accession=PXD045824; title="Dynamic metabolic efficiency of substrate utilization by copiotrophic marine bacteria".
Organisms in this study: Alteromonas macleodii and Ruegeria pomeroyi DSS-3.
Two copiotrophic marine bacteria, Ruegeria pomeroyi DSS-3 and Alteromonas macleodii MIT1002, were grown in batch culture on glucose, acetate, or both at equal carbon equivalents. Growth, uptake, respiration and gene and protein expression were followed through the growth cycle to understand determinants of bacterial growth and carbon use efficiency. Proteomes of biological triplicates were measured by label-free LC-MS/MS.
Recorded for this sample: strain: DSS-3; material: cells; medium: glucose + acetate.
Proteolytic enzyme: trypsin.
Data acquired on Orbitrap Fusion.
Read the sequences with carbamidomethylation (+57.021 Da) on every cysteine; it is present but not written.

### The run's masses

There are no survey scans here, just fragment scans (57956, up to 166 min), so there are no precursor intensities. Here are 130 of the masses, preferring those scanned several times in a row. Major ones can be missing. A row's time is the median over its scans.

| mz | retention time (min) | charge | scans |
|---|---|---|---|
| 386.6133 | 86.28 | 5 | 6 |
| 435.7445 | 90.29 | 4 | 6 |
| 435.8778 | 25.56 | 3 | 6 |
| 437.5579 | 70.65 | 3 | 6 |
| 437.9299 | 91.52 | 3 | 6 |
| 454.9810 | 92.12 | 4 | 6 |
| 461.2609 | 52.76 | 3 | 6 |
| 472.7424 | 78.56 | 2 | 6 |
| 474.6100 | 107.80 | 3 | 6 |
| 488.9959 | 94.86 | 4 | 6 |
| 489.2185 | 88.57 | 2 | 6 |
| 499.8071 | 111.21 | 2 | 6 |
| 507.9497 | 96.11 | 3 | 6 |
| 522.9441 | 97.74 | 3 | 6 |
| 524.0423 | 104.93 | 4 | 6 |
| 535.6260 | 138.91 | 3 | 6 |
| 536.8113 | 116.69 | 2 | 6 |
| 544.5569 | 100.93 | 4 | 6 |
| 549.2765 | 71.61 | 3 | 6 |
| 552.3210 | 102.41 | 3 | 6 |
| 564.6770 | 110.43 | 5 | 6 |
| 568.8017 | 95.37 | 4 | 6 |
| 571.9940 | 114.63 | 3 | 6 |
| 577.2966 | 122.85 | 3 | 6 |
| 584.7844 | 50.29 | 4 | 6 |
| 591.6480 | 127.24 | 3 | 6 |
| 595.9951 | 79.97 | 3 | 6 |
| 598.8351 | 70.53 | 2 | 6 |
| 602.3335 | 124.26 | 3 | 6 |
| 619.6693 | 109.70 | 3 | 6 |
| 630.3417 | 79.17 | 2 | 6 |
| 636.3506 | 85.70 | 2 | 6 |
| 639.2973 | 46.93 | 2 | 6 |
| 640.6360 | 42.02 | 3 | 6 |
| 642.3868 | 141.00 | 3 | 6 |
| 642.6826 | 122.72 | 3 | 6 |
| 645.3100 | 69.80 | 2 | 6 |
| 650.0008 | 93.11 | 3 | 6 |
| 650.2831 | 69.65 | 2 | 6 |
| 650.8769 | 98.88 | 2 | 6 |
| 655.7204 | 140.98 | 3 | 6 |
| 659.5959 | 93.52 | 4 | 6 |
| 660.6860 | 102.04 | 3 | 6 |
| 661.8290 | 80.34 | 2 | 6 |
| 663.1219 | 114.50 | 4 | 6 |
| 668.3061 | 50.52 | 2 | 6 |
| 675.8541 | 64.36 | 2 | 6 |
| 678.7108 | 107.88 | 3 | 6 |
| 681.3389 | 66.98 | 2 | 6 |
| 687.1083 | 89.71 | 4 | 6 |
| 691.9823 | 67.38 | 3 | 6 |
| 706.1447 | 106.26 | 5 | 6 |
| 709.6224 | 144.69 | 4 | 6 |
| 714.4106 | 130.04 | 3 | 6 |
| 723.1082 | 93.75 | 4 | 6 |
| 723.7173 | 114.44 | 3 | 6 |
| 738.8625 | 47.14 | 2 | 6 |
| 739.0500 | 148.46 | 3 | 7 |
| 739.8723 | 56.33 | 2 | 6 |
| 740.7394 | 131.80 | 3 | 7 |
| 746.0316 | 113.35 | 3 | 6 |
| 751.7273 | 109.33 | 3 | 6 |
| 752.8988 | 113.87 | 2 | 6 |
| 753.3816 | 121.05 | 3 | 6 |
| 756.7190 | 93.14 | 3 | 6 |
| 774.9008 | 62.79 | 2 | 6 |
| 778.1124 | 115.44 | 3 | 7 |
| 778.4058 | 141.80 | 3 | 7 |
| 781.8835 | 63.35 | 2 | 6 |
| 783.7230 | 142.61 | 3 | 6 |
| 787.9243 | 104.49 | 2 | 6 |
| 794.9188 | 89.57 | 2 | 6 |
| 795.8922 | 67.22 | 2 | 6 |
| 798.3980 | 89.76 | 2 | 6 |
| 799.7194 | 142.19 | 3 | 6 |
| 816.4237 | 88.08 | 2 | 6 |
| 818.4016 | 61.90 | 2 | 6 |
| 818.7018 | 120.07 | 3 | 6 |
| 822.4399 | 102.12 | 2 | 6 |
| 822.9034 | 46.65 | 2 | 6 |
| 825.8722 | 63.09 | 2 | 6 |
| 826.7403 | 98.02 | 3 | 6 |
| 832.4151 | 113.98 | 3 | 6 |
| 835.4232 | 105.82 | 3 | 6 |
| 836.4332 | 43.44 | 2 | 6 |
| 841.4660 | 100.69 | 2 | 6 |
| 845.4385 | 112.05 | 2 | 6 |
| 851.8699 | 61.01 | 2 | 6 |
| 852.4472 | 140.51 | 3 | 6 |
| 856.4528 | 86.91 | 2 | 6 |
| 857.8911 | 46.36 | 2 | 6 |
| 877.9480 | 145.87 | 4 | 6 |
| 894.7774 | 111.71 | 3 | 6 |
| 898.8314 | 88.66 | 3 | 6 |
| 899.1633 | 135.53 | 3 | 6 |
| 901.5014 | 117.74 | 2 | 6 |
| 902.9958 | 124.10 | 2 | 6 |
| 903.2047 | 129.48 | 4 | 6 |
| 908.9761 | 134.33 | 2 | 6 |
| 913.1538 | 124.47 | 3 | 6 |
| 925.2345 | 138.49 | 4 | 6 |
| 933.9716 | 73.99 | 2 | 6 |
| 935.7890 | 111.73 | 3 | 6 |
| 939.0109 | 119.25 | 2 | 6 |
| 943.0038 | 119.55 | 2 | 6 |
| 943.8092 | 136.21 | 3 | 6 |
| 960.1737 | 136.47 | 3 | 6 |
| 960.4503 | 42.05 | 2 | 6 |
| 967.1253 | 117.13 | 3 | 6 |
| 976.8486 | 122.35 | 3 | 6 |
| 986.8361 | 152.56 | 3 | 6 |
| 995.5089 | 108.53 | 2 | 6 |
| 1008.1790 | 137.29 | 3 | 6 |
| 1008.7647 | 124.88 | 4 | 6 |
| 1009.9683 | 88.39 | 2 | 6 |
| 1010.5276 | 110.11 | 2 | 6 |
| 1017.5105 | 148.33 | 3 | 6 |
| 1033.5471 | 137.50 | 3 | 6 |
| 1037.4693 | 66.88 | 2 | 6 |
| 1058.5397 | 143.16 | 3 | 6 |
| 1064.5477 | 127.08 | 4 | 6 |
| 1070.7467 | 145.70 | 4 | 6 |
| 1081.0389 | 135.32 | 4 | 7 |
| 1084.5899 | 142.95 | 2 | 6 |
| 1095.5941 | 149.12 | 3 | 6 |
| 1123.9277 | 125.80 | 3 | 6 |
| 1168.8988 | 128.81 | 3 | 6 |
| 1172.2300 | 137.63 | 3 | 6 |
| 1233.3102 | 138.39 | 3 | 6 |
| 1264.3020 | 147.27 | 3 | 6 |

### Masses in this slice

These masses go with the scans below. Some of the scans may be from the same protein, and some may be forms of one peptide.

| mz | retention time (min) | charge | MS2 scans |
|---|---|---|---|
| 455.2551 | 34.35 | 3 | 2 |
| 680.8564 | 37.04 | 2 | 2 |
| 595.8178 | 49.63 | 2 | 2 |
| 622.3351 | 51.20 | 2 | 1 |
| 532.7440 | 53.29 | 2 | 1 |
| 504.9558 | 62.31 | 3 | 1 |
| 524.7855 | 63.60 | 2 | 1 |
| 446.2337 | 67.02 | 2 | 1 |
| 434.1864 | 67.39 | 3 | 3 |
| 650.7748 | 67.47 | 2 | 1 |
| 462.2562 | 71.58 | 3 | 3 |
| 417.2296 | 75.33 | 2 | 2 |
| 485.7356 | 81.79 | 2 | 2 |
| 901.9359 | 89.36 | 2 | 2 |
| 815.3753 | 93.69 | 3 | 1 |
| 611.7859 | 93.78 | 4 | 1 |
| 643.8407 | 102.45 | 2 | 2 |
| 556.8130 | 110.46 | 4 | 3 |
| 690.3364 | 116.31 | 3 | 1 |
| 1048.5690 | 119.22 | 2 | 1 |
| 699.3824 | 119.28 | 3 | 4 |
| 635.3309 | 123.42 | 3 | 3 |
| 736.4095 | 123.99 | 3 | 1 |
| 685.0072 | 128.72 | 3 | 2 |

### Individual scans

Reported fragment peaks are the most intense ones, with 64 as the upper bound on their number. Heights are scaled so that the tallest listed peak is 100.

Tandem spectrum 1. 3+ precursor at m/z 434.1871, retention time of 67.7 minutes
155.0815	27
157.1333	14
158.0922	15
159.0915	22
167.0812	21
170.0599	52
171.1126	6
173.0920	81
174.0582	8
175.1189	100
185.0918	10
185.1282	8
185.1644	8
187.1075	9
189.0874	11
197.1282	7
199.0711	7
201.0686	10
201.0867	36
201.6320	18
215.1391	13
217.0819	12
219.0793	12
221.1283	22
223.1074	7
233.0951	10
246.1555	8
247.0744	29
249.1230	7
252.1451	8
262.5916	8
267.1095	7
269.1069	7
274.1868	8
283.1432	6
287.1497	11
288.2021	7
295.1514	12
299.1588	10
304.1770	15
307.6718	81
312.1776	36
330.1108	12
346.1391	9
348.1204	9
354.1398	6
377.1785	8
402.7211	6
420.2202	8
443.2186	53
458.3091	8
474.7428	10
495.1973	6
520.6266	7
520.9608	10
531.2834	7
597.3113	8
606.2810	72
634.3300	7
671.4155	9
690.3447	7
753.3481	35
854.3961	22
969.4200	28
Assigned peaks: y_1-NH3 at 158.09; a_2 at 173.09; y_1 at 175.12; internal DT-CO at 189.09; internal DT-H2O at 199.07; b_2 at 201.09; internal DT at 217.08; internal MD-CO at 219.08; internal TF-CO at 221.13; internal MD at 247.07; internal TF at 249.12; internal MH at 269.11; y_2-NH3 at 295.15; y_2 at 312.18; internal MDT-H2O at 330.11; internal MDT at 348.12; y_5++ at 377.18; y_3 at 443.22; y_4 at 606.28; y_5 at 753.35; y_6 at 854.40; y_7 at 969.42
Candidate: AEMDTFYMHR (confident, 99%)
Protein: Phenylalanine--tRNA ligase alpha subunit (pheS, Q5LMG9)

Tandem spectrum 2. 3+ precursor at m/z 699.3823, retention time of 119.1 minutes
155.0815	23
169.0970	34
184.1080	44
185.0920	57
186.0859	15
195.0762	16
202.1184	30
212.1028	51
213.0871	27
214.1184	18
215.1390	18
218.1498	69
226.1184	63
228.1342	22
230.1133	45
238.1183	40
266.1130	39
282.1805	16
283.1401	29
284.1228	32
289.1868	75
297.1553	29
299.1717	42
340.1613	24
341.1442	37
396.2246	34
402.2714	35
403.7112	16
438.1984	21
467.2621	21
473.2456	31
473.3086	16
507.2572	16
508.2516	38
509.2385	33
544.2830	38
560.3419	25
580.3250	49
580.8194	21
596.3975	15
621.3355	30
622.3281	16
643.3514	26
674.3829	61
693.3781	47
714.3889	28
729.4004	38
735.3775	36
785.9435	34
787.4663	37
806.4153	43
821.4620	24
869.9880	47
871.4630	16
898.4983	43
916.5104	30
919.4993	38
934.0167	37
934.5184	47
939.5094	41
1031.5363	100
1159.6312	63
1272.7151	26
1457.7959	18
Assigned peaks: internal GP at 155.08; internal PA at 169.10; internal NA at 186.09; a_2 at 202.12; b_2-H2O at 212.10; b_2-NH3 at 213.09; y_2 at 218.15; internal AGP at 226.12; internal LN at 228.13; b_2 at 230.11; internal PAL at 282.18; b_3-H2O at 283.14; b_3-NH3 at 284.12; y_3 at 289.19; internal AGPA at 297.16; internal ALN at 299.17; b_4-H2O at 340.16; b_4-NH3 at 341.14; internal PALN at 396.22; y_4 at 402.27; b_5-NH3 at 438.20; internal PALNA at 467.26; y_5 at 473.31; b_6-H2O at 508.25; b_6-NH3 at 509.24; y_6 at 560.34; y_11++ at 580.33; b_7-H2O at 621.34; y_7 at 674.38; precursor-H2O+++ at 693.38; y_14++ at 729.40; b_8-H2O at 735.38; y_15++ at 785.94; y_8 at 787.47; b_9-H2O at 806.42; y_16++ at 821.46; y_17++ at 869.99; y_18++ at 898.50; y_9 at 916.51; b_10-H2O at 919.50; y_19++ at 934.02; y_19++ isotope at 934.52; y_10 at 1031.54; y_11 at 1159.63; y_12 at 1272.72; y_14 at 1457.80
Candidate: QTAGPALNALKDEINSALAAK (confident, 99%)
Protein: Phenylalanine--tRNA ligase alpha subunit (pheS, Q5LMG9)
Probable co-eluting peptide: AAALSILAEMTSPQAVAPNRS [z=3] - b_3 at 214.12; y_4 at 473.25; y_5 at 544.28; y_6 at 643.35; y_7 at 714.39

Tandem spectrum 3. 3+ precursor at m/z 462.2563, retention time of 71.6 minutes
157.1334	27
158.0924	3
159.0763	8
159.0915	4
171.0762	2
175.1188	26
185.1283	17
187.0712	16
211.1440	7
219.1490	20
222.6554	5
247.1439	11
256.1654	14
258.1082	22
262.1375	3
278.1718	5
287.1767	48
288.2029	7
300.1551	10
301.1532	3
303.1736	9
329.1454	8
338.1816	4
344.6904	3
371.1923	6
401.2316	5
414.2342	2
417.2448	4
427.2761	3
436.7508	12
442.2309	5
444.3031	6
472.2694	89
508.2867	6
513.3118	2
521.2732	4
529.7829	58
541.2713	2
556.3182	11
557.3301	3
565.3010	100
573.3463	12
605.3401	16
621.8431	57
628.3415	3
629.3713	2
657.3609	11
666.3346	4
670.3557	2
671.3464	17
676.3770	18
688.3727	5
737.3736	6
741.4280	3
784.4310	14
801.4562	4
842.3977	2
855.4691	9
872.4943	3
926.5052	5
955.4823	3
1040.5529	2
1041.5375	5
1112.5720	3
Assigned peaks: internal AL-CO at 157.13; y_1-NH3 at 158.09; internal AD-CO at 159.08; y_1 at 175.12; internal AL at 185.13; internal AD at 187.07; y_3++ at 222.66; b_3 at 256.17; internal ADA at 258.11; y_4-H2O++ at 278.17; y_4++ at 287.18; y_2 at 288.20; internal LAD at 300.16; internal ADAA at 329.15; y_5++ at 344.69; internal ALAD at 371.19; y_6++ at 401.23; a_5 at 414.23; y_3-NH3 at 427.28; y_7++ at 436.75; b_5 at 442.23; y_3 at 444.30; y_8++ at 472.27; y_9-NH3++ at 521.27; y_9++ at 529.78; y_4-NH3 at 556.32; y_10++ at 565.30; y_4 at 573.35; y_11++ at 621.84; y_12++ at 657.36; y_5-NH3 at 671.35; y_5 at 688.37; y_6-NH3 at 784.43; y_6 at 801.46; y_7-NH3 at 855.47; y_7 at 872.49; y_8-NH3 at 926.51; y_9-H2O at 1040.55; y_9-NH3 at 1041.54; y_10-NH3 at 1112.57
Candidate: AALADAALDERLR (confident, 99%)
Protein: Phenylalanine--tRNA ligase alpha subunit (pheS, Q5LMG9)

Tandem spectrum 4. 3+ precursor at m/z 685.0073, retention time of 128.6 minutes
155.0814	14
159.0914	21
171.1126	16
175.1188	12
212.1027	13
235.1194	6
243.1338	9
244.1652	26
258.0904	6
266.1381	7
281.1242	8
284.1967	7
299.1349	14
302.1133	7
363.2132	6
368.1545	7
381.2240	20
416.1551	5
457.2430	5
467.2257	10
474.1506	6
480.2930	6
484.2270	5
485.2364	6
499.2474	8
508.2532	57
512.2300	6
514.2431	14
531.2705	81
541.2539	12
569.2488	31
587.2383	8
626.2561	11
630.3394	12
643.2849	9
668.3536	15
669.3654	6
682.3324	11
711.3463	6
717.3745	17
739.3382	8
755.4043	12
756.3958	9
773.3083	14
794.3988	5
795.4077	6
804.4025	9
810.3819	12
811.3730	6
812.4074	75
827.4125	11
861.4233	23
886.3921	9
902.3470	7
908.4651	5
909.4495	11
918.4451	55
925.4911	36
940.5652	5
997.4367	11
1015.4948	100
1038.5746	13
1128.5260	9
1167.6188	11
Assigned peaks: immonium W at 159.09; b_2 at 171.11; y_2 at 244.17; internal ILG at 284.20; y_3-H2O at 363.21; y_3 at 381.22; y_4 at 480.29; y_6 at 668.35; b_7 at 773.31; y_8-H2O at 794.40; y_8 at 812.41; b_8 at 886.39; y_9-NH3 at 908.47; y_9 at 925.49; y_10 at 1038.57; b_10 at 1128.53; y_11 at 1167.62
Candidate: IGEGDDWLEILGSGMVHPK (confident, 99%)
Protein: Phenylalanine--tRNA ligase alpha subunit (pheS, Q5LMG9)

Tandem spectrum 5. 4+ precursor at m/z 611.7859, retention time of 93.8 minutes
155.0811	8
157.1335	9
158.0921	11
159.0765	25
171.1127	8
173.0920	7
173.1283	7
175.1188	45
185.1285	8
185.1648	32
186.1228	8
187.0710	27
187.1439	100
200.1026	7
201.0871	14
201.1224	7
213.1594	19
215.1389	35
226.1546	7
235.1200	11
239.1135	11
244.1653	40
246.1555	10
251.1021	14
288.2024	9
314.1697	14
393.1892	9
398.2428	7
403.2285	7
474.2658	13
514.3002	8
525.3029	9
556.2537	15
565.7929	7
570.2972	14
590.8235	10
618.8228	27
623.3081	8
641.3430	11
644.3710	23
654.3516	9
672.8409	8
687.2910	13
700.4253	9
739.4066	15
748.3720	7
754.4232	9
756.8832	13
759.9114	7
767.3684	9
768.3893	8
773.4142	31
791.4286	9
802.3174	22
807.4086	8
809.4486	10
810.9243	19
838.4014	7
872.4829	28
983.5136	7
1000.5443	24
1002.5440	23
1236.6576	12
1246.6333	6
Assigned peaks: y_1-NH3 at 158.09; a_2 at 159.08; y_1 at 175.12; b_2 at 187.07; y_3 at 403.23; y_4 at 474.27; y_6 at 644.37; y_13-NH3++ at 748.37; y_13++ at 756.88; y_7 at 773.41; y_14++ at 807.41; y_8 at 872.48; y_9-NH3 at 983.51; y_9 at 1000.54
Candidate: ADYDQTHTPMFHQVEGLALDR (confident, 99%)
Protein: Phenylalanine--tRNA ligase alpha subunit (pheS, Q5LMG9)

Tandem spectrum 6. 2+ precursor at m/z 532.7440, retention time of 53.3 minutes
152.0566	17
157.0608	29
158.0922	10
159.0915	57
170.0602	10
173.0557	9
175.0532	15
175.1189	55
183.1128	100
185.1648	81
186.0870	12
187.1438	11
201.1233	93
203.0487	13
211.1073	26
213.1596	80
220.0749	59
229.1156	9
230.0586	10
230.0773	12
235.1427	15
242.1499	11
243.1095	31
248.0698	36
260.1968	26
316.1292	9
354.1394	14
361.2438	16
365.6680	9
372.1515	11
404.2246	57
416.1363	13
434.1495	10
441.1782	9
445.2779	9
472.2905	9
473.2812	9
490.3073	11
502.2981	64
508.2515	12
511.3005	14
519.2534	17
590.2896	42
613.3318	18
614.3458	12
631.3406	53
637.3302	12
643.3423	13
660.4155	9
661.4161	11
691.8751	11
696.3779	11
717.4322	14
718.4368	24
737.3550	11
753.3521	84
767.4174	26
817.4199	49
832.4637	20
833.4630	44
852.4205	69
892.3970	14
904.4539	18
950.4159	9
Assigned peaks: immonium W at 159.09; a_2 at 220.07; b_2-H2O at 230.06; internal GGQ at 243.11; b_2 at 248.07; y_2 at 260.20; internal EGGQ at 372.15; b_3-H2O at 416.14; b_3 at 434.15; y_4 at 445.28; y_5 at 502.30; y_6-H2O at 613.33; y_6 at 631.34; y_7 at 817.42; y_8 at 904.45
Candidate: CSWEGGQLK (confident, 99%)
Protein: Phenylalanine--tRNA ligase alpha subunit (pheS, Q5LMG9)

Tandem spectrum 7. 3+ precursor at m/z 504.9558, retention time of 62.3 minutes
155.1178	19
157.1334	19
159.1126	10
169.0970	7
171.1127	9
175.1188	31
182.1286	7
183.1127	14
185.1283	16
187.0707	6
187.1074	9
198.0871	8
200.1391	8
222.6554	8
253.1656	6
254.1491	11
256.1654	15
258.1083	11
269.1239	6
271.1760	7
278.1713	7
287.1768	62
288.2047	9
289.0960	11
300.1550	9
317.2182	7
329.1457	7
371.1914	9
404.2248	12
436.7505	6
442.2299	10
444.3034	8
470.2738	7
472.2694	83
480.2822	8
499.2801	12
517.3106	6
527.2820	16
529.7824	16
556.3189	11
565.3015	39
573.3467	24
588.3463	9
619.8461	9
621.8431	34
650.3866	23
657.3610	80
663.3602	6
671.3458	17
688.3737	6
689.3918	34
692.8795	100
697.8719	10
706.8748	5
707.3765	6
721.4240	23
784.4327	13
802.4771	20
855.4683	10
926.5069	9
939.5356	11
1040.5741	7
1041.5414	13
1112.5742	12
Relative to scan 3, the neutral mass is about 128.10 Da heavier. Recurring here: that scan's y_4++, y_5, y_7++, y_8++, y_9++, y_10++, y_11++ and y_12++.
Assigned peaks: internal AL-CO at 157.13; y_1 at 175.12; b_2-H2O at 182.13; b_2-NH3 at 183.11; internal AL at 185.13; internal AD at 187.07; b_2 at 200.14; y_3++ at 222.66; b_3-H2O at 253.17; b_3-NH3 at 254.15; internal AAL at 256.17; internal ADA at 258.11; b_3 at 271.18; y_4-H2O++ at 278.17; y_4++ at 287.18; y_2 at 288.20; internal LAD at 300.16; internal ADAA at 329.15; y_7++ at 436.75; y_3 at 444.30; y_8++ at 472.27; precursor-NH3+++ at 499.28; y_9++ at 529.78; y_4-NH3 at 556.32; y_10++ at 565.30; y_4 at 573.35; y_11++ at 621.84; y_12++ at 657.36; y_5-NH3 at 671.35; y_5 at 688.37; y_13++ at 692.88; y_6-NH3 at 784.43; y_7-NH3 at 855.47; y_8-NH3 at 926.51; y_10-NH3 at 1112.57
Candidate: KAALADAALDERLR (confident, 99%)
Protein: Phenylalanine--tRNA ligase alpha subunit (pheS, Q5LMG9)
Probable co-eluting peptide: VSSPTTHITALTGAR [z=3] - b_2 at 187.11; b_4 at 371.19; y_4 at 404.22; y_5 at 517.31; y_6 at 588.35; y_7 at 689.39; y_8 at 802.48; y_9 at 939.54

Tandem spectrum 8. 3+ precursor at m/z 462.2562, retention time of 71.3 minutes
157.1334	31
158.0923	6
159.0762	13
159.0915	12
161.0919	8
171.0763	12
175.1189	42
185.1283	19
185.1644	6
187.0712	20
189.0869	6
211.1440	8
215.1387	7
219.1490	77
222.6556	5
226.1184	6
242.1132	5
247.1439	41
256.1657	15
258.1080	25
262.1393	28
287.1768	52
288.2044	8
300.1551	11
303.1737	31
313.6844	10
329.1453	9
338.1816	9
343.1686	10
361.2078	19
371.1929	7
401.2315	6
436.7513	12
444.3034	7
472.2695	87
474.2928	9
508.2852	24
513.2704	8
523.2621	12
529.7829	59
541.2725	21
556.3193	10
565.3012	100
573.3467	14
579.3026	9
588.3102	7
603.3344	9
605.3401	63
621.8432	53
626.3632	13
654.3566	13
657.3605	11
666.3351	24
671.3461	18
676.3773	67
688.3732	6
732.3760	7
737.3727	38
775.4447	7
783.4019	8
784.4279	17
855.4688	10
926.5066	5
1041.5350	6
The same precursor as scan 3 and at about the same time. Shared peaks include that scan's y_5, y_6++, y_7++, y_8++, y_9++, y_10++, y_11++ and y_12++.
Assigned peaks: internal AL-CO at 157.13; y_1-NH3 at 158.09; y_1 at 175.12; internal AL at 185.13; y_3++ at 222.66; b_3 at 256.17; internal ADA at 258.11; y_4++ at 287.18; y_2 at 288.20; internal LAD at 300.16; internal ADAA at 329.15; internal ALAD at 371.19; y_6++ at 401.23; y_7++ at 436.75; y_3 at 444.30; y_8++ at 472.27; b_6 at 513.27; y_9++ at 529.78; y_4-NH3 at 556.32; y_10++ at 565.30; y_4 at 573.35; y_11++ at 621.84; y_12++ at 657.36; y_5-NH3 at 671.35; y_5 at 688.37; y_6-NH3 at 784.43; y_7-NH3 at 855.47; y_8-NH3 at 926.51; y_9-NH3 at 1041.54
Candidate: AALADAALDERLR (confident, 99%)
Protein: Phenylalanine--tRNA ligase alpha subunit (pheS, Q5LMG9)
Probable co-eluting peptide: GERPTLEEIVDK [z=3] - b_2 at 187.07; y_2 at 262.14; y_3 at 361.21; y_4 at 474.29; b_5 at 541.27; y_5 at 603.33; b_6 at 654.36; y_6 at 732.38; b_7 at 783.40

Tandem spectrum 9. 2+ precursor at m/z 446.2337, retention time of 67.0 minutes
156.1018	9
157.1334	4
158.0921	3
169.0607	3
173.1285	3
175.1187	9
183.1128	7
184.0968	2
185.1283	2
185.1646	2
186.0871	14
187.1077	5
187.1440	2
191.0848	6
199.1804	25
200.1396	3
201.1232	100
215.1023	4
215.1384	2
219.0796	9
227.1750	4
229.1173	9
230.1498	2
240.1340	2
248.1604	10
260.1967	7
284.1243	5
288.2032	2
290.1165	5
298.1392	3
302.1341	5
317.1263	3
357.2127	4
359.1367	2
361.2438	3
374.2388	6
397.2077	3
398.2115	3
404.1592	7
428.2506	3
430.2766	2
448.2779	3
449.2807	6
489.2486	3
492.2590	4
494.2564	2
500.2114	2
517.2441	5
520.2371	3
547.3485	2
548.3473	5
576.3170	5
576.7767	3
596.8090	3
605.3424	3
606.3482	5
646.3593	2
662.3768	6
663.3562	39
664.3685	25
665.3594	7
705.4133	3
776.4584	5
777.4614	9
Assigned peaks: a_2 at 201.12; b_2 at 229.12; y_2 at 260.20; internal SMA at 290.12; b_3-H2O at 298.14; internal MAN at 317.13; y_3-NH3 at 357.21; y_3 at 374.24; internal SMAN at 404.16; y_4-NH3 at 428.25; b_5-H2O at 500.21; y_5 at 576.32; y_6 at 663.36
Candidate: DISMANLK (probable, 95%)
Protein: Phenylalanine--tRNA ligase alpha subunit (pheS, Q5LMG9)

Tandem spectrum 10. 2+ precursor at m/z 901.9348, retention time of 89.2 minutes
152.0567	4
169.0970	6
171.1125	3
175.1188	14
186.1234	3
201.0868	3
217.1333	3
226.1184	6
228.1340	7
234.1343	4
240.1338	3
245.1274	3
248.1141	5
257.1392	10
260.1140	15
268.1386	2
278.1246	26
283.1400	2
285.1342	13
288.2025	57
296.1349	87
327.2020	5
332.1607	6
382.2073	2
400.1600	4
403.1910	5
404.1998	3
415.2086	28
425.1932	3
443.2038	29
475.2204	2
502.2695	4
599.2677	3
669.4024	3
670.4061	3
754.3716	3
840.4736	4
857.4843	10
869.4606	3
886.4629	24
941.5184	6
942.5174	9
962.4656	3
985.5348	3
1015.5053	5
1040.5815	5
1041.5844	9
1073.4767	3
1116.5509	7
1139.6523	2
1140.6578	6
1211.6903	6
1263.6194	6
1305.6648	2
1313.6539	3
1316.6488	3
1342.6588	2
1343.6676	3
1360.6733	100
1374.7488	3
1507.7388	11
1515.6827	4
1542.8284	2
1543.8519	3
Assigned peaks: y_1 at 175.12; internal AE at 201.09; internal FP-CO at 217.13; internal FP at 245.13; internal HF-CO at 257.14; a_3 at 268.14; b_3-H2O at 278.12; internal HF at 285.13; y_2 at 288.20; b_3 at 296.13; a_4 at 415.21; b_4-H2O at 425.19; b_4 at 443.20; internal PFTE at 475.22; internal PSAEVD at 599.27; y_13++ at 754.37; y_8 at 886.46; y_9 at 1015.51; y_10 at 1116.55; y_11 at 1263.62; y_12-H2O at 1342.66; y_12-H2O isotope at 1343.67; y_12 at 1360.67; y_13 at 1507.74; b_14 at 1515.68
Candidate: ASHFPFTEPSAEVDIR (confident, 99%)
Protein: Phenylalanine--tRNA ligase alpha subunit (pheS, Q5LMG9)

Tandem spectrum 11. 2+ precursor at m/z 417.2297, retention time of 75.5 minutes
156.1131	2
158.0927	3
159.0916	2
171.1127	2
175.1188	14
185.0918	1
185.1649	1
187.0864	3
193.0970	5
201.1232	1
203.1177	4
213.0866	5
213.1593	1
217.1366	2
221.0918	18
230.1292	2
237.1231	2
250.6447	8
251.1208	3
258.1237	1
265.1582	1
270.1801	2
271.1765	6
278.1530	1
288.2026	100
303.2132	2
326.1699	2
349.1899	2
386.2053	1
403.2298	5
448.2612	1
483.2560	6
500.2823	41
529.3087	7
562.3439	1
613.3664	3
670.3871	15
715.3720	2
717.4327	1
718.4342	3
Assigned peaks: y_1-NH3 at 158.09; y_1 at 175.12; internal PD-CO at 185.09; a_2 at 193.10; internal PD at 213.09; b_2 at 221.09; y_4++ at 250.64; y_2-NH3 at 271.18; y_2 at 288.20; internal IPD at 326.17; y_3-NH3 at 386.21; y_3 at 403.23; y_4-NH3 at 483.26; y_4 at 500.28; y_5 at 613.37; y_6 at 670.39
Candidate: YGIPDLR (confident, 99%)
Protein: Phenylalanine--tRNA ligase alpha subunit (pheS, Q5LMG9)
Probable co-eluting peptide: IGVLVAMK [z=2] - b_2 at 171.11; b_3 at 270.18; y_2 at 278.15; y_3 at 349.19; y_4 at 448.26; y_7 at 717.43

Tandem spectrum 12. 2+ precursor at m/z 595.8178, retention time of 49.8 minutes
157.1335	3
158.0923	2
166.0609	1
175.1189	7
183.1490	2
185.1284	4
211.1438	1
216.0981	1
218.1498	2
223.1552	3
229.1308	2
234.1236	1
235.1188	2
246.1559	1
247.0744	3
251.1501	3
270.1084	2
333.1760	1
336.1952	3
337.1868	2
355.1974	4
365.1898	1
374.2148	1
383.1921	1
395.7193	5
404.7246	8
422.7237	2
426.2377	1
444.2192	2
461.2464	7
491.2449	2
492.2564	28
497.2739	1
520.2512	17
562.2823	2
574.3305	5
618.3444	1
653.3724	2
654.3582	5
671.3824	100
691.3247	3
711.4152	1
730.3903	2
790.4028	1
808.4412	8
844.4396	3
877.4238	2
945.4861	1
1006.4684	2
Assigned peaks: y_1-NH3 at 158.09; y_1 at 175.12; internal PI-CO at 183.15; internal PI at 211.14; internal SQ at 216.10; internal LH-CO at 223.16; y_2-NH3 at 229.13; internal HP at 235.12; y_2 at 246.16; internal LH at 251.15; b_3 at 270.11; y_6++ at 336.20; a_4 at 355.20; y_3 at 374.21; b_4 at 383.19; y_7-H2O++ at 395.72; y_7++ at 404.72; internal PISQ at 426.24; y_4-NH3 at 444.22; y_4 at 461.25; a_5 at 492.26; internal PISQA at 497.27; b_5 at 520.25; y_5 at 574.33; y_6-H2O at 653.37; y_6-NH3 at 654.36; y_6 at 671.38; b_7 at 730.39; y_7 at 808.44; b_9 at 945.49
Candidate: (pyro)-QGTLHPISQAR (confident, 99%)
Protein: Phenylalanine--tRNA ligase alpha subunit (pheS, Q5LMG9)
Probable co-eluting peptide: LAESVEASADAK [z=2] - b_2 at 185.13; y_2 at 218.15; y_3 at 333.18; y_5 at 491.24; y_6 at 562.28; y_7 at 691.32; y_9 at 877.42; y_10 at 1006.47

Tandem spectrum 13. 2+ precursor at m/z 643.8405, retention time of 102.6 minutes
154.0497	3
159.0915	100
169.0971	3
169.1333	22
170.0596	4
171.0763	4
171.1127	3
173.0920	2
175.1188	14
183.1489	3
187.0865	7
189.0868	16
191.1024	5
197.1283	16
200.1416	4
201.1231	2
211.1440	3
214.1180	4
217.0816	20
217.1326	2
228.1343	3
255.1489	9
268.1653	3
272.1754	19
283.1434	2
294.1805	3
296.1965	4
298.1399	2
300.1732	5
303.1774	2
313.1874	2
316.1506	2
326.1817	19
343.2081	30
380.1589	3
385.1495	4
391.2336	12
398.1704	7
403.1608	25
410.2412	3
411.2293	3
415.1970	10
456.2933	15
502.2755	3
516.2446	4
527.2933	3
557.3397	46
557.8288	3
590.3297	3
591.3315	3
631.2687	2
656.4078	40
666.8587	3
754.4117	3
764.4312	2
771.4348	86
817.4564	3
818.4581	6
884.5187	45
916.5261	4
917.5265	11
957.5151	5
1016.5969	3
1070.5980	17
Assigned peaks: immonium W at 159.09; internal PA at 169.10; y_1 at 175.12; internal LP-CO at 183.15; a_2 at 189.09; internal VT at 201.12; internal LP at 211.14; b_2 at 217.08; internal DVT-H2O at 298.14; internal DVT at 316.15; y_3-NH3 at 326.18; y_3 at 343.21; b_3-H2O at 385.15; b_3 at 403.16; internal WLD at 415.20; y_4 at 456.29; b_4 at 516.24; y_9-NH3++ at 527.29; y_5 at 557.34; b_5 at 631.27; y_6 at 656.41; y_7-NH3 at 754.41; y_7 at 771.43; y_8 at 884.52; y_9 at 1070.60
Candidate: SEWLDVTLPAR (confident, 99%)
Protein: Phenylalanine--tRNA ligase alpha subunit (pheS, Q5LMG9)

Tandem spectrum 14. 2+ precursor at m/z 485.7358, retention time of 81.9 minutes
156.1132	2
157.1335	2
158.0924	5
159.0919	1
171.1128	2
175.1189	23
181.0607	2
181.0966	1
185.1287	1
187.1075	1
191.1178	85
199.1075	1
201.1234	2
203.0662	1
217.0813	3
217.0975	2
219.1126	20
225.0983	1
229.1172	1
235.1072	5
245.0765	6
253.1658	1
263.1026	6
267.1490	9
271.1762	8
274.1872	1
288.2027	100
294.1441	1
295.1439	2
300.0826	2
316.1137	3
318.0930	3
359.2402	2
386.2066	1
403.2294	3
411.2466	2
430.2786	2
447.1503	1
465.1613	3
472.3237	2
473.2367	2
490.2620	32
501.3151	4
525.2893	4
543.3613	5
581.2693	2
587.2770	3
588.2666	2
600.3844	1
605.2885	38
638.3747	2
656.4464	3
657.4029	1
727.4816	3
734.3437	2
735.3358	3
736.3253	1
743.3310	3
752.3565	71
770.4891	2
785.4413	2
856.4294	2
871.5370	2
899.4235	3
Assigned peaks: y_1-NH3 at 158.09; y_1 at 175.12; a_2 at 191.12; internal DL-CO at 201.12; internal DS at 203.07; b_2 at 219.11; internal DL at 229.12; internal FD-CO at 235.11; internal FD at 263.10; internal FF-CO at 267.15; y_2-NH3 at 271.18; y_2 at 288.20; y_5-H2O++ at 294.14; internal FF at 295.14; internal DSD-H2O at 300.08; internal DSD at 318.09; y_3-NH3 at 386.21; y_3 at 403.23; internal FDSD at 465.16; y_4-NH3 at 473.24; y_4 at 490.26; y_5-H2O at 587.28; y_5-NH3 at 588.27; y_5 at 605.29; y_6-H2O at 734.34; y_6-NH3 at 735.34; y_6 at 752.36; y_7 at 899.42
Candidate: AFFDSDLR (confident, 99%)
Protein: Phenylalanine--tRNA ligase alpha subunit (pheS, Q5LMG9)

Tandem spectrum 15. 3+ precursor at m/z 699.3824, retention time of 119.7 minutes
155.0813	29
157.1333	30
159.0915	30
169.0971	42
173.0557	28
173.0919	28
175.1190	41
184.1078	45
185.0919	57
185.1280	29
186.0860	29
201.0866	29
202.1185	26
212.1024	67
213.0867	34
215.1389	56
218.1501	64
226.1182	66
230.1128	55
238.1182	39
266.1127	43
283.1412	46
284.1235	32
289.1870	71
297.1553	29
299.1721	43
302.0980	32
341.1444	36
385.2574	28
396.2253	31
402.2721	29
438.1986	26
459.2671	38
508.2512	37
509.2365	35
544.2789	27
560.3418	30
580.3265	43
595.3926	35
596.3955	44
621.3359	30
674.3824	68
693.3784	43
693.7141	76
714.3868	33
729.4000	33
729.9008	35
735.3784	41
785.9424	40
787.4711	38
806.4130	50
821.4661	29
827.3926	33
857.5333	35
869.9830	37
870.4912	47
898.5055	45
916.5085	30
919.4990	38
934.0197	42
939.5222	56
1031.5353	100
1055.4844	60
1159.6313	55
Same precursor as scan 2. The peaks in common include that scan's y_11, y_11++, y_14++, y_15++, y_16++, y_17++, y_18++ and y_19++.
Assigned peaks: internal GP at 155.08; internal AL-CO at 157.13; internal PA at 169.10; internal TA at 173.09; internal AL at 185.13; internal NA at 186.09; a_2 at 202.12; b_2-H2O at 212.10; b_2-NH3 at 213.09; y_2 at 218.15; internal AGP at 226.12; b_2 at 230.11; b_3-H2O at 283.14; b_3-NH3 at 284.12; y_3 at 289.19; internal AGPA at 297.16; internal ALN at 299.17; b_4-NH3 at 341.14; internal PALN at 396.23; y_4 at 402.27; b_5-NH3 at 438.20; b_6-H2O at 508.25; b_6-NH3 at 509.24; y_6 at 560.34; y_11++ at 580.33; b_7-H2O at 621.34; y_7 at 674.38; precursor-H2O+++ at 693.38; precursor-NH3+++ at 693.71; y_14++ at 729.40; y_14++ isotope at 729.90; b_8-H2O at 735.38; y_15++ at 785.94; y_8 at 787.47; b_9-H2O at 806.41; y_16++ at 821.47; y_17++ at 869.98; y_17++ isotope at 870.49; y_18++ at 898.51; y_9 at 916.51; b_10-H2O at 919.50; y_19++ at 934.02; y_10 at 1031.54; y_11 at 1159.63
Candidate: QTAGPALNALKDEINSALAAK (confident, 99%)
Protein: Phenylalanine--tRNA ligase alpha subunit (pheS, Q5LMG9)

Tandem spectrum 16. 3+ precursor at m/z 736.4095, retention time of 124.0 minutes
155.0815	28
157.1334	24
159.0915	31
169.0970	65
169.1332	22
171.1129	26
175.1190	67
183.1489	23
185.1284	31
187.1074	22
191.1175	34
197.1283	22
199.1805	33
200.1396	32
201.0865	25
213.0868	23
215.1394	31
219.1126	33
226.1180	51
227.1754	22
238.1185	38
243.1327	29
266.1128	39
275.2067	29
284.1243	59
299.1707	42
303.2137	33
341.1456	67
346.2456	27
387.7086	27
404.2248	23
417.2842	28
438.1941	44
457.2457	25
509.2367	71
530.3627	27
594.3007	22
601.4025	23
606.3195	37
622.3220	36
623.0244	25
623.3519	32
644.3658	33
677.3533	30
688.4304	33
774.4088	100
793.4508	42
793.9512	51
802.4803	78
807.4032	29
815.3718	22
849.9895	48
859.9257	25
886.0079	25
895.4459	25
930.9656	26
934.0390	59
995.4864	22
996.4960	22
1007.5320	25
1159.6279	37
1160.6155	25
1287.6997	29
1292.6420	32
Assigned peaks: b_2 at 213.09; internal AGP at 226.12; b_3-H2O at 266.11; y_2 at 275.21; b_3 at 284.12; internal ALN at 299.17; b_4 at 341.15; y_3 at 346.25; y_4 at 417.28; b_5 at 438.19; b_6 at 509.24; y_5 at 530.36; y_6 at 601.40; b_7 at 622.32; y_12++ at 644.37; y_7 at 688.43; y_15++ at 793.45; y_15++ isotope at 793.95; y_8 at 802.48; b_9 at 807.40; y_16++ at 849.99; y_18++ at 934.04; y_11 at 1159.63; b_13 at 1292.64
Candidate: (pyro)-QTAGPALNALKDEINSALAAKK (probable, 90%)
Protein: Phenylalanine--tRNA ligase alpha subunit (pheS, Q5LMG9)

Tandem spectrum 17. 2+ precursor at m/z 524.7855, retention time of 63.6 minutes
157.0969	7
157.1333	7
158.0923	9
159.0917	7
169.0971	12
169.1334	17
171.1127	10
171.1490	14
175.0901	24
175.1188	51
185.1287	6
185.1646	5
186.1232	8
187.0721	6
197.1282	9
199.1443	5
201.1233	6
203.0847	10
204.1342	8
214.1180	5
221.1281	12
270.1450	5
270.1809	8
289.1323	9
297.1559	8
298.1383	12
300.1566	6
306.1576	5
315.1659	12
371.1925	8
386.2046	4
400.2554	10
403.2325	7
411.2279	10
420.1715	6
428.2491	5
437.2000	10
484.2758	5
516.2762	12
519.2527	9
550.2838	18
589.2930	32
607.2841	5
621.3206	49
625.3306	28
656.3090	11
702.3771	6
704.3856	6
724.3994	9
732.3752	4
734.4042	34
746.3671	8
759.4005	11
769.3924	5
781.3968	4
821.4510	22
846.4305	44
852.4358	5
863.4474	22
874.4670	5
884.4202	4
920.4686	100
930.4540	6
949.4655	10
Assigned peaks: internal IA-CO at 157.13; y_1-NH3 at 158.09; b_2-NH3 at 169.10; y_1 at 175.12; internal IA at 185.13; b_2 at 186.12; internal GE at 187.07; y_2-NH3 at 289.13; b_3-H2O at 297.16; b_3-NH3 at 298.14; internal GEI at 300.16; y_2 at 306.16; b_3 at 315.17; internal GEIA at 371.19; a_4 at 400.26; b_4-NH3 at 411.23; y_3-NH3 at 420.17; b_4 at 428.25; y_3 at 437.20; precursor-NH3++ at 516.28; y_4 at 550.28; y_5 at 621.32; y_6 at 734.40; y_7 at 863.45; y_8 at 920.47
Candidate: KGEIALMMR (confident, 99%)
Protein: Phenylalanine--tRNA ligase alpha subunit (pheS, Q5LMG9)
Probable co-eluting peptide: VVTFDEDIHTEGGR [z=3] - b_2 at 199.14; y_5 at 519.25; y_6 at 656.31; y_7 at 769.39; y_8 at 884.42

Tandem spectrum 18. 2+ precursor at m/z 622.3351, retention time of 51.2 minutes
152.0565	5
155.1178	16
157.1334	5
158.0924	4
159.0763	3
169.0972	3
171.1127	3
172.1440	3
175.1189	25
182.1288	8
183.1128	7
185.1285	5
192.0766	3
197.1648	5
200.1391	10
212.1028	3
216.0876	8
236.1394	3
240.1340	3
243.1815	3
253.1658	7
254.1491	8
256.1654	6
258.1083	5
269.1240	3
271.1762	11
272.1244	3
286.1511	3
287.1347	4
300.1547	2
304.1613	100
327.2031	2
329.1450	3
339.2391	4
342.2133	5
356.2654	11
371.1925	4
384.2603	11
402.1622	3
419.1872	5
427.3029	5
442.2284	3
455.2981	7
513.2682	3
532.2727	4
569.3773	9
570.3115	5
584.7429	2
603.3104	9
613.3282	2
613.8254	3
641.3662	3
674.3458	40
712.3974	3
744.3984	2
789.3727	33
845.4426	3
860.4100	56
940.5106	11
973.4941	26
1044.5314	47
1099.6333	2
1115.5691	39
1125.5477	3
Compared with scan 7, the neutral mass is about 269.19 Da lighter. Shared peaks include that scan's b_2, b_3 and y_1. Shifted by that mass: that scan's y_4 to 304.16 (y_2 here), y_5 to 419.19 (y_3 here).
Assigned peaks: internal AL-CO at 157.13; y_1-NH3 at 158.09; a_2 at 172.14; y_1 at 175.12; b_2-H2O at 182.13; b_2-NH3 at 183.11; internal AL at 185.13; b_2 at 200.14; a_3 at 243.18; b_3-H2O at 253.17; b_3-NH3 at 254.15; internal AAL at 256.17; internal ADA at 258.11; b_3 at 271.18; y_2-H2O at 286.15; y_2-NH3 at 287.13; internal LAD at 300.15; y_2 at 304.16; internal AALA at 327.20; internal ADAA at 329.15; a_4 at 356.27; internal ALAD at 371.19; b_4 at 384.26; y_3-NH3 at 402.16; y_3 at 419.19; a_5 at 427.30; b_5 at 455.30; y_4 at 532.27; y_5 at 603.31; precursor-H2O++ at 613.33; precursor-NH3++ at 613.83; b_7 at 641.37; y_6 at 674.35; b_8 at 712.40; y_7 at 789.37; y_8 at 860.41; b_10 at 940.51; y_9 at 973.49; y_10 at 1044.53; y_11 at 1115.57
Candidate: KAALADAALDER (confident, 99%)
Protein: Phenylalanine--tRNA ligase alpha subunit (pheS, Q5LMG9)

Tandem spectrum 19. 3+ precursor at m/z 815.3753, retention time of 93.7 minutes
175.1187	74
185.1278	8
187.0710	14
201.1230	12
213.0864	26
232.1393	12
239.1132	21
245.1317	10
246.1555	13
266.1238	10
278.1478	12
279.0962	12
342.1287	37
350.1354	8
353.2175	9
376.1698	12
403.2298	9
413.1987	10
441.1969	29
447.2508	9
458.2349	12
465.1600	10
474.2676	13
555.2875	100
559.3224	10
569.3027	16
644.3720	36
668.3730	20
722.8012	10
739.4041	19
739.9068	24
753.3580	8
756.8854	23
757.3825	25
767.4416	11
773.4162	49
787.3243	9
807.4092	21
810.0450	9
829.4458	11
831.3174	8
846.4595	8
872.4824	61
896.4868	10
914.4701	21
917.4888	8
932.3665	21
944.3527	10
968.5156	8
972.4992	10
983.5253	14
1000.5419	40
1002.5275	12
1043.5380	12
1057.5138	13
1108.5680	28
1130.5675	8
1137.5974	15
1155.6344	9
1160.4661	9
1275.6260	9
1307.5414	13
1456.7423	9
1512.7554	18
The same neutral mass as scan 5, at another charge and at about the same time. The peaks in common include that scan's y_3, y_4, y_6, y_7, y_8, y_9, y_13++ and y_14++.
Assigned peaks: y_1 at 175.12; internal LA at 185.13; b_2 at 187.07; internal TH at 239.11; internal HQ at 266.12; internal DY at 279.10; b_3 at 350.14; internal PMF at 376.17; y_3 at 403.23; b_4 at 465.16; y_4 at 474.27; y_10++ at 569.30; y_6 at 644.37; b_12++ at 722.80; y_19+++ at 753.36; y_13++ at 756.89; y_13++ isotope at 757.38; y_7 at 773.42; y_14++ at 807.41; b_7 at 831.32; y_8 at 872.48; b_8 at 932.37; y_9-NH3 at 983.53; y_9 at 1000.54; y_10 at 1137.60; b_10 at 1160.47; b_11 at 1307.54; y_13 at 1512.76
Candidate: ADYDQTHTPMFHQVEGLALDR (probable, 90%)
Protein: Phenylalanine--tRNA ligase alpha subunit (pheS, Q5LMG9)

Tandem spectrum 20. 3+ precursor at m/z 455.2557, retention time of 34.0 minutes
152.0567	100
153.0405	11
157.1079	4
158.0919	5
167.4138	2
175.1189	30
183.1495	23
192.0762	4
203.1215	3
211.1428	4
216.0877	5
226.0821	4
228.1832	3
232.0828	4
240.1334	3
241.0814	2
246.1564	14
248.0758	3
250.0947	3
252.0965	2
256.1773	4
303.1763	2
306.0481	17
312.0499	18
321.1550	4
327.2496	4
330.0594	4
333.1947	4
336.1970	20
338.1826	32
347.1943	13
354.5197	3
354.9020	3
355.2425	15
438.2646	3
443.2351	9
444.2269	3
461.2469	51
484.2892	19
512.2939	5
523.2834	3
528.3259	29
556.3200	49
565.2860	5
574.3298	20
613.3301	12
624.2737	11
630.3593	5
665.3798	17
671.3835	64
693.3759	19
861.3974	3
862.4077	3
Against scan 12, the neutral mass is about 173.12 Da heavier. Recurring here: scan 12's y_1, y_2, y_4, y_5, y_6 and y_6++. Moved by the same mass: that scan's b_3 to 443.24 (b_4 here), b_4 to 556.32 (b_5 here), b_5 to 693.38 (b_6 here).
Assigned peaks: y_1-H2O at 157.11; y_1-NH3 at 158.09; y_1 at 175.12; internal PI-CO at 183.15; internal PI at 211.14; y_2 at 246.16; y_6++ at 336.20; b_6++ at 347.19; b_4 at 443.24; y_4 at 461.25; a_5 at 528.33; b_5 at 556.32; y_5 at 574.33; a_6 at 665.38; y_6 at 671.38; b_6 at 693.38
Candidate: RQGTLHPISQAR (confident, 99%)
Protein: Phenylalanine--tRNA ligase alpha subunit (pheS, Q5LMG9)
Probable co-eluting peptide: RVVEEQNGDYR [z=3] - b_2 at 256.18; y_2 at 338.18; b_3 at 355.24; b_4 at 484.29; b_5 at 613.33; y_5 at 624.27

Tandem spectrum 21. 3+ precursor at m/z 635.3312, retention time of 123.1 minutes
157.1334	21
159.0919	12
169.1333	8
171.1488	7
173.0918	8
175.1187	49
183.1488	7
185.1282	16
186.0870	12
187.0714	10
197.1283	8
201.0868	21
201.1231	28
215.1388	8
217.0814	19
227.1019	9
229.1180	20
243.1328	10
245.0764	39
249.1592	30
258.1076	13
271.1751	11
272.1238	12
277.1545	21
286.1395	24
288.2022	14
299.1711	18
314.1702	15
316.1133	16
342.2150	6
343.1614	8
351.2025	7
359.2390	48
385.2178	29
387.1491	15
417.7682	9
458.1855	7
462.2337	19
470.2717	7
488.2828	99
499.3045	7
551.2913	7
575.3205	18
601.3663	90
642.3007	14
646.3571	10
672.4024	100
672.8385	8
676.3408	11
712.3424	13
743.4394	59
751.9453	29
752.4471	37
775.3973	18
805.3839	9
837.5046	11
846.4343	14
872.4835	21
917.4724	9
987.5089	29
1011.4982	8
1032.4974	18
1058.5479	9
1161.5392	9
Assigned peaks: internal IA-CO at 157.13; internal AE-CO at 173.09; y_1 at 175.12; internal IA at 185.13; internal GQ at 186.09; internal AD at 187.07; internal AE at 201.09; internal IE-CO at 215.14; internal DE-CO at 217.08; internal IE at 243.13; internal DE at 245.08; a_2 at 249.16; internal AAD at 258.11; y_2-NH3 at 271.18; internal AEA at 272.12; b_2 at 277.15; y_2 at 288.20; internal LGQ at 299.17; internal IAE at 314.17; internal ADE at 316.11; y_3-NH3 at 342.22; internal AEAA at 343.16; y_3 at 359.24; internal EAAD at 387.15; b_4 at 462.23; y_4-H2O at 470.27; y_4 at 488.28; b_5 at 575.32; y_5 at 601.37; b_6 at 646.36; y_6 at 672.40; y_7 at 743.44; b_7 at 775.40; b_8 at 846.43; y_8 at 872.48; b_9 at 917.47; y_9 at 987.51; b_10 at 1032.50; y_10 at 1058.55; b_11 at 1161.54
Candidate: YLGQIAEAADEAAIEAIR (confident, 99%)
Protein: Phenylalanine--tRNA ligase alpha subunit (pheS, Q5LMG9)

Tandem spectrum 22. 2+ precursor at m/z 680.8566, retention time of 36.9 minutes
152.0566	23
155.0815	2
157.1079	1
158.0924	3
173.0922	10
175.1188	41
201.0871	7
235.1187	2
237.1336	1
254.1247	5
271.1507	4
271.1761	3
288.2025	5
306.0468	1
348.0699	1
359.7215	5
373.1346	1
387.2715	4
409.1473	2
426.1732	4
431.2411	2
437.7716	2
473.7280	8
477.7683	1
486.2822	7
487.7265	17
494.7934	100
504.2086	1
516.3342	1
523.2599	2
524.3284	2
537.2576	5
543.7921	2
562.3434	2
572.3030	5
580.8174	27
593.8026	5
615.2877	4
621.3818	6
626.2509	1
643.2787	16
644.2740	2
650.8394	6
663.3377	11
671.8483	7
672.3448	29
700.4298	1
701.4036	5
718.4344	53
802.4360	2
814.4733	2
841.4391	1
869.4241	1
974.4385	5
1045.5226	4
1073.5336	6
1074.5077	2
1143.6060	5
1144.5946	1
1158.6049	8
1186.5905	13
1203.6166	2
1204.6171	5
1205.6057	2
Assigned peaks: y_1-H2O at 157.11; y_1-NH3 at 158.09; a_2 at 173.09; y_1 at 175.12; b_2 at 201.09; internal PH at 235.12; internal HV at 237.13; internal NR at 271.15; y_2-NH3 at 271.18; y_2 at 288.20; y_6++ at 359.72; b_4 at 373.13; y_3 at 387.27; internal PPHV at 431.24; y_7++ at 437.77; y_8-NH3++ at 486.28; b_9++ at 487.73; y_8++ at 494.79; y_4 at 524.33; b_10++ at 537.26; y_9-NH3++ at 543.79; y_10-NH3++ at 572.30; y_10++ at 580.82; b_11++ at 593.80; a_6 at 615.29; y_5 at 621.38; b_6-NH3 at 626.25; b_6 at 643.28; precursor-H2O++ at 671.85; precursor-NH3++ at 672.34; y_6-NH3 at 701.40; y_6 at 718.43; b_9 at 974.44; y_10-NH3 at 1143.61; a_11 at 1158.60; b_11 at 1186.59
Candidate: AEGDNRPPHVLR (confident, 99%)
Protein: Phenylalanine--tRNA ligase alpha subunit (pheS, Q5LMG9)

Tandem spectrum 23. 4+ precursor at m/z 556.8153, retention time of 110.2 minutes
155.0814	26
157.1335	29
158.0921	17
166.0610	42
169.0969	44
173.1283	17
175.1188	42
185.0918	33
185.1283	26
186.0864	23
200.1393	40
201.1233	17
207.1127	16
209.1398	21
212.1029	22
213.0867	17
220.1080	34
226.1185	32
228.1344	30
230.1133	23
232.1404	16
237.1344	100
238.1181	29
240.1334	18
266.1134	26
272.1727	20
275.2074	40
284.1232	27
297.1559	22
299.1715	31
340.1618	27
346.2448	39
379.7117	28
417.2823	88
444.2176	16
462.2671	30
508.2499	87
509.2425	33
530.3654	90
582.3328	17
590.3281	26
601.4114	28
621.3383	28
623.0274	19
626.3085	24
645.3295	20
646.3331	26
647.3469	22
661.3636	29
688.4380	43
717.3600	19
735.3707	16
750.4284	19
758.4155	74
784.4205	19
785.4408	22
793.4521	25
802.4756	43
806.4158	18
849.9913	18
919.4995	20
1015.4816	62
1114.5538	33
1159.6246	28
Relative to scan 16, this peptide measures about 17.03 Da heavier. Recurring here: scan 16's y_3, y_4, y_5, y_7, y_8, y_11, y_15++ and y_16++. Moved by the same mass: that scan's b_2 to 230.11.
Assigned peaks: internal GP at 155.08; internal AL-CO at 157.13; internal NA-CO at 158.09; internal PA at 169.10; internal AL at 185.13; internal NA at 186.09; internal AK at 200.14; b_2-H2O at 212.10; b_2-NH3 at 213.09; internal AGP at 226.12; internal LN at 228.13; b_2 at 230.11; y_2 at 275.21; b_3-NH3 at 284.12; internal AGPA at 297.16; internal ALN at 299.17; b_4-H2O at 340.16; y_3 at 346.24; y_4 at 417.28; b_6-H2O at 508.25; y_5 at 530.37; b_7-H2O at 621.34; y_18+++ at 623.03; b_13-H2O++ at 646.33; y_7 at 688.44; y_15++ at 793.45; y_8 at 802.48; b_9-H2O at 806.42; y_16++ at 849.99; b_10-H2O at 919.50; y_11 at 1159.62
Candidate: QTAGPALNALKDEINSALAAKK (confident, 99%)
Protein: Phenylalanine--tRNA ligase alpha subunit (pheS, Q5LMG9)

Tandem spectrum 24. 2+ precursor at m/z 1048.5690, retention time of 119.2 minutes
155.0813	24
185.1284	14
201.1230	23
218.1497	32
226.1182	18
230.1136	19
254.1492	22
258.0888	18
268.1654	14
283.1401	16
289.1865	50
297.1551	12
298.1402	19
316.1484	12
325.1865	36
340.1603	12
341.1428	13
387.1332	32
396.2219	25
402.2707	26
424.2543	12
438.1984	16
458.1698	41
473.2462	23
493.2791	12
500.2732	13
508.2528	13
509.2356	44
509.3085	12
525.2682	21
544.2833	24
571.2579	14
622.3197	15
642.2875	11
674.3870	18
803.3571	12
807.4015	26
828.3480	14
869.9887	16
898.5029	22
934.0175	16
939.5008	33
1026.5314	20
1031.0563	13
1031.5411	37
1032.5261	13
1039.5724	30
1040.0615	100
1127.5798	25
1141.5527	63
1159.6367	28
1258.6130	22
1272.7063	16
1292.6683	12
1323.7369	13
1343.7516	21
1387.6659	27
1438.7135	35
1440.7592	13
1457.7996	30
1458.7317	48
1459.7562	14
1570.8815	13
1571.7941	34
The same neutral mass as scan 2, at another charge and at about the same time. The peaks in common include scan 2's y_7, y_10, y_11, y_12, y_14, y_17++, y_18++ and y_19++.
Assigned peaks: internal GP at 155.08; internal AL at 185.13; y_2-NH3 at 201.12; y_2 at 218.15; internal AGP at 226.12; b_2 at 230.11; b_3-H2O at 283.14; y_3 at 289.19; internal AGPA at 297.16; b_4-H2O at 340.16; b_4-NH3 at 341.14; internal PALN at 396.22; y_4 at 402.27; b_5-NH3 at 438.20; b_6-H2O at 508.25; b_6-NH3 at 509.24; b_7-NH3 at 622.32; y_7 at 674.39; b_9-NH3 at 807.40; y_17++ at 869.99; y_18++ at 898.50; y_19++ at 934.02; y_10 at 1031.54; precursor-H2O++ at 1039.57; precursor-NH3++ at 1040.06; y_11 at 1159.64; y_12 at 1272.71; y_13 at 1343.75; y_14-NH3 at 1440.76; y_14 at 1457.80; y_15 at 1570.88
Candidate: QTAGPALNALKDEINSALAAK (confident, 99%)
Protein: Phenylalanine--tRNA ligase alpha subunit (pheS, Q5LMG9)
Probable co-eluting peptide: AAALSILAEMTSPQAVAPNRS [z=2] - y_4 at 473.25; y_5 at 544.28; y_9 at 939.50; y_10 at 1026.53; y_11 at 1127.58; y_12 at 1258.61; y_13 at 1387.67; y_15 at 1571.79

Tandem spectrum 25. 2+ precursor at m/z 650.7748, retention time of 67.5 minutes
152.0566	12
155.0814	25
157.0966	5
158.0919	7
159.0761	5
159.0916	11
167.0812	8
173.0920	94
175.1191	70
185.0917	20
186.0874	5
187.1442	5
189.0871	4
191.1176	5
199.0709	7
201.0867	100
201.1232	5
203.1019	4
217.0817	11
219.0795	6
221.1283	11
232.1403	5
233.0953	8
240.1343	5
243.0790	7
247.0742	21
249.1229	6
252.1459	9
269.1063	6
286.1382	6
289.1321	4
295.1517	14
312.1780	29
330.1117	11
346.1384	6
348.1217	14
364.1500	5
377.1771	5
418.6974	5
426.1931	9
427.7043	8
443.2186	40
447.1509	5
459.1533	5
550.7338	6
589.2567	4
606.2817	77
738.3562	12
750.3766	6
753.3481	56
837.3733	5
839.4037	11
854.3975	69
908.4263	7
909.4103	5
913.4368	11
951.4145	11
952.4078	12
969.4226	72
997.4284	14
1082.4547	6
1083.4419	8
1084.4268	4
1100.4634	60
The same neutral mass as scan 1, at another charge and at about the same time. Recurring here: that scan's y_1, y_2, y_3, y_4, y_5, y_5++, y_6 and y_7.
Assigned peaks: y_1-NH3 at 158.09; a_2 at 173.09; y_1 at 175.12; internal DT-CO at 189.09; internal DT-H2O at 199.07; b_2 at 201.09; internal DT at 217.08; internal MD-CO at 219.08; internal TF-CO at 221.13; internal MD at 247.07; internal TF at 249.12; internal MH at 269.11; y_2-NH3 at 295.15; y_2 at 312.18; internal MDT-H2O at 330.11; internal DTF-H2O at 346.14; internal MDT at 348.12; internal DTF at 364.15; y_5++ at 377.18; y_6-H2O++ at 418.70; y_3-NH3 at 426.19; y_6++ at 427.70; y_3 at 443.22; b_4 at 447.15; y_8++ at 550.73; y_4-NH3 at 589.26; y_4 at 606.28; y_5 at 753.35; y_6-NH3 at 837.37; y_6 at 854.40; y_7-H2O at 951.41; y_7-NH3 at 952.41; y_7 at 969.42; y_8-H2O at 1082.45; y_8-NH3 at 1083.44; y_8 at 1100.46
Candidate: AEMDTFYMHR (confident, 99%)
Protein: Phenylalanine--tRNA ligase alpha subunit (pheS, Q5LMG9)

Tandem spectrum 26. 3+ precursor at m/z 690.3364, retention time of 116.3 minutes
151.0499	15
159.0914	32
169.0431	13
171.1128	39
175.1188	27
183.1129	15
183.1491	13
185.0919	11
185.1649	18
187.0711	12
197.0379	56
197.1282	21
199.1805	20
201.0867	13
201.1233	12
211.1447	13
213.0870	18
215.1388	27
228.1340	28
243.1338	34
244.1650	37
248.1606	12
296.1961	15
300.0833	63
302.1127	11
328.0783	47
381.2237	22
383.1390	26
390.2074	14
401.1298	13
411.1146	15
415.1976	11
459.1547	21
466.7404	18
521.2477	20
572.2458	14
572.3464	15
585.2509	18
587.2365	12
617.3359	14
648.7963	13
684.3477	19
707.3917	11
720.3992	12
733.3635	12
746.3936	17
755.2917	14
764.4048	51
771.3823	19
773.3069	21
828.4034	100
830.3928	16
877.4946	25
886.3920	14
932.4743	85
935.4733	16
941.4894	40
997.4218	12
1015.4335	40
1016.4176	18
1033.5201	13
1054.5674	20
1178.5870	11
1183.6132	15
Against scan 4, this peptide measures about 15.99 Da heavier. The peaks in common include that scan's b_2, b_7, b_8, y_2 and y_3. Moved by the same mass: that scan's y_6 to 684.35, y_8 to 828.40, y_9 to 941.49, y_10 to 1054.57, y_11 to 1183.61.
Assigned peaks: immonium W at 159.09; b_2 at 171.11; y_2 at 244.17; y_3 at 381.22; internal DWL at 415.20; b_6 at 587.24; y_6 at 684.35; b_7-H2O at 755.29; y_8-CH4SO at 764.40; y_7 at 771.38; b_7 at 773.31; y_8 at 828.40; b_8 at 886.39; y_9 at 941.49; b_9-H2O at 997.42; b_9 at 1015.43; y_10 at 1054.57; y_11 at 1183.61
Candidate: IGEGDDWLEILGSGM(ox)VHPK (confident, 99%)
Protein: Phenylalanine--tRNA ligase alpha subunit (pheS, Q5LMG9)

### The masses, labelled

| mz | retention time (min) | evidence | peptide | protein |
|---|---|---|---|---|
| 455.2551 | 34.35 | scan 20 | RQGTLHPISQAR | pheS |
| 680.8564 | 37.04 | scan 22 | AEGDNRPPHVLR | pheS |
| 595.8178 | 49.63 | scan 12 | (pyro)-QGTLHPISQAR | pheS |
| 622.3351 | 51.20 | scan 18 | KAALADAALDER | pheS |
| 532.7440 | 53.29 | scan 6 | CSWEGGQLK | pheS |
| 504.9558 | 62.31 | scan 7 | KAALADAALDERLR | pheS |
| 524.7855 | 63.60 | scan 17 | KGEIALMMR | pheS |
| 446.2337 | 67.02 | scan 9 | DISMANLK | pheS |
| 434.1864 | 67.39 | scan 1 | AEMDTFYMHR | pheS |
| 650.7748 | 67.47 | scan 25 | AEMDTFYMHR | pheS |
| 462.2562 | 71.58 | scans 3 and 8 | AALADAALDERLR | pheS |
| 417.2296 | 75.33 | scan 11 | YGIPDLR | pheS |
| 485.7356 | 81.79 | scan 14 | AFFDSDLR | pheS |
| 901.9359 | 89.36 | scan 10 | ASHFPFTEPSAEVDIR | pheS |
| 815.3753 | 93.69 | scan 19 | ADYDQTHTPMFHQVEGLALDR | pheS |
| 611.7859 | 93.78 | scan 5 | ADYDQTHTPMFHQVEGLALDR | pheS |
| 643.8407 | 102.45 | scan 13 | SEWLDVTLPAR | pheS |
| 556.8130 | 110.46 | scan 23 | QTAGPALNALKDEINSALAAKK | pheS |
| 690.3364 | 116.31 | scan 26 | IGEGDDWLEILGSGM(ox)VHPK | pheS |
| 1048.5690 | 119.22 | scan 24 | QTAGPALNALKDEINSALAAK | pheS |
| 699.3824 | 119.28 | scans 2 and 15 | QTAGPALNALKDEINSALAAK | pheS |
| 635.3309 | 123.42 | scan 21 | YLGQIAEAADEAAIEAIR | pheS |
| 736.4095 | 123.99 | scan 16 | (pyro)-QTAGPALNALKDEINSALAAKK | pheS |
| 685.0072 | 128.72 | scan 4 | IGEGDDWLEILGSGMVHPK | pheS |

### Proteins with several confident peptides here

- Scans 1, 2, 3, 4, 5, 6, 7, 8, 9, 10, 11, 12, 13, 14, 15, 16, 17, 18, 19, 20, 21, 22, 23, 24, 25 and 26: 19 peptides of Phenylalanine--tRNA ligase alpha subunit (pheS, Q5LMG9). These scans cover residues 8-25, 32-40, 51-96, 99-110, 150-171, 200-228, 250-293 and 322-336 of its 357 residues.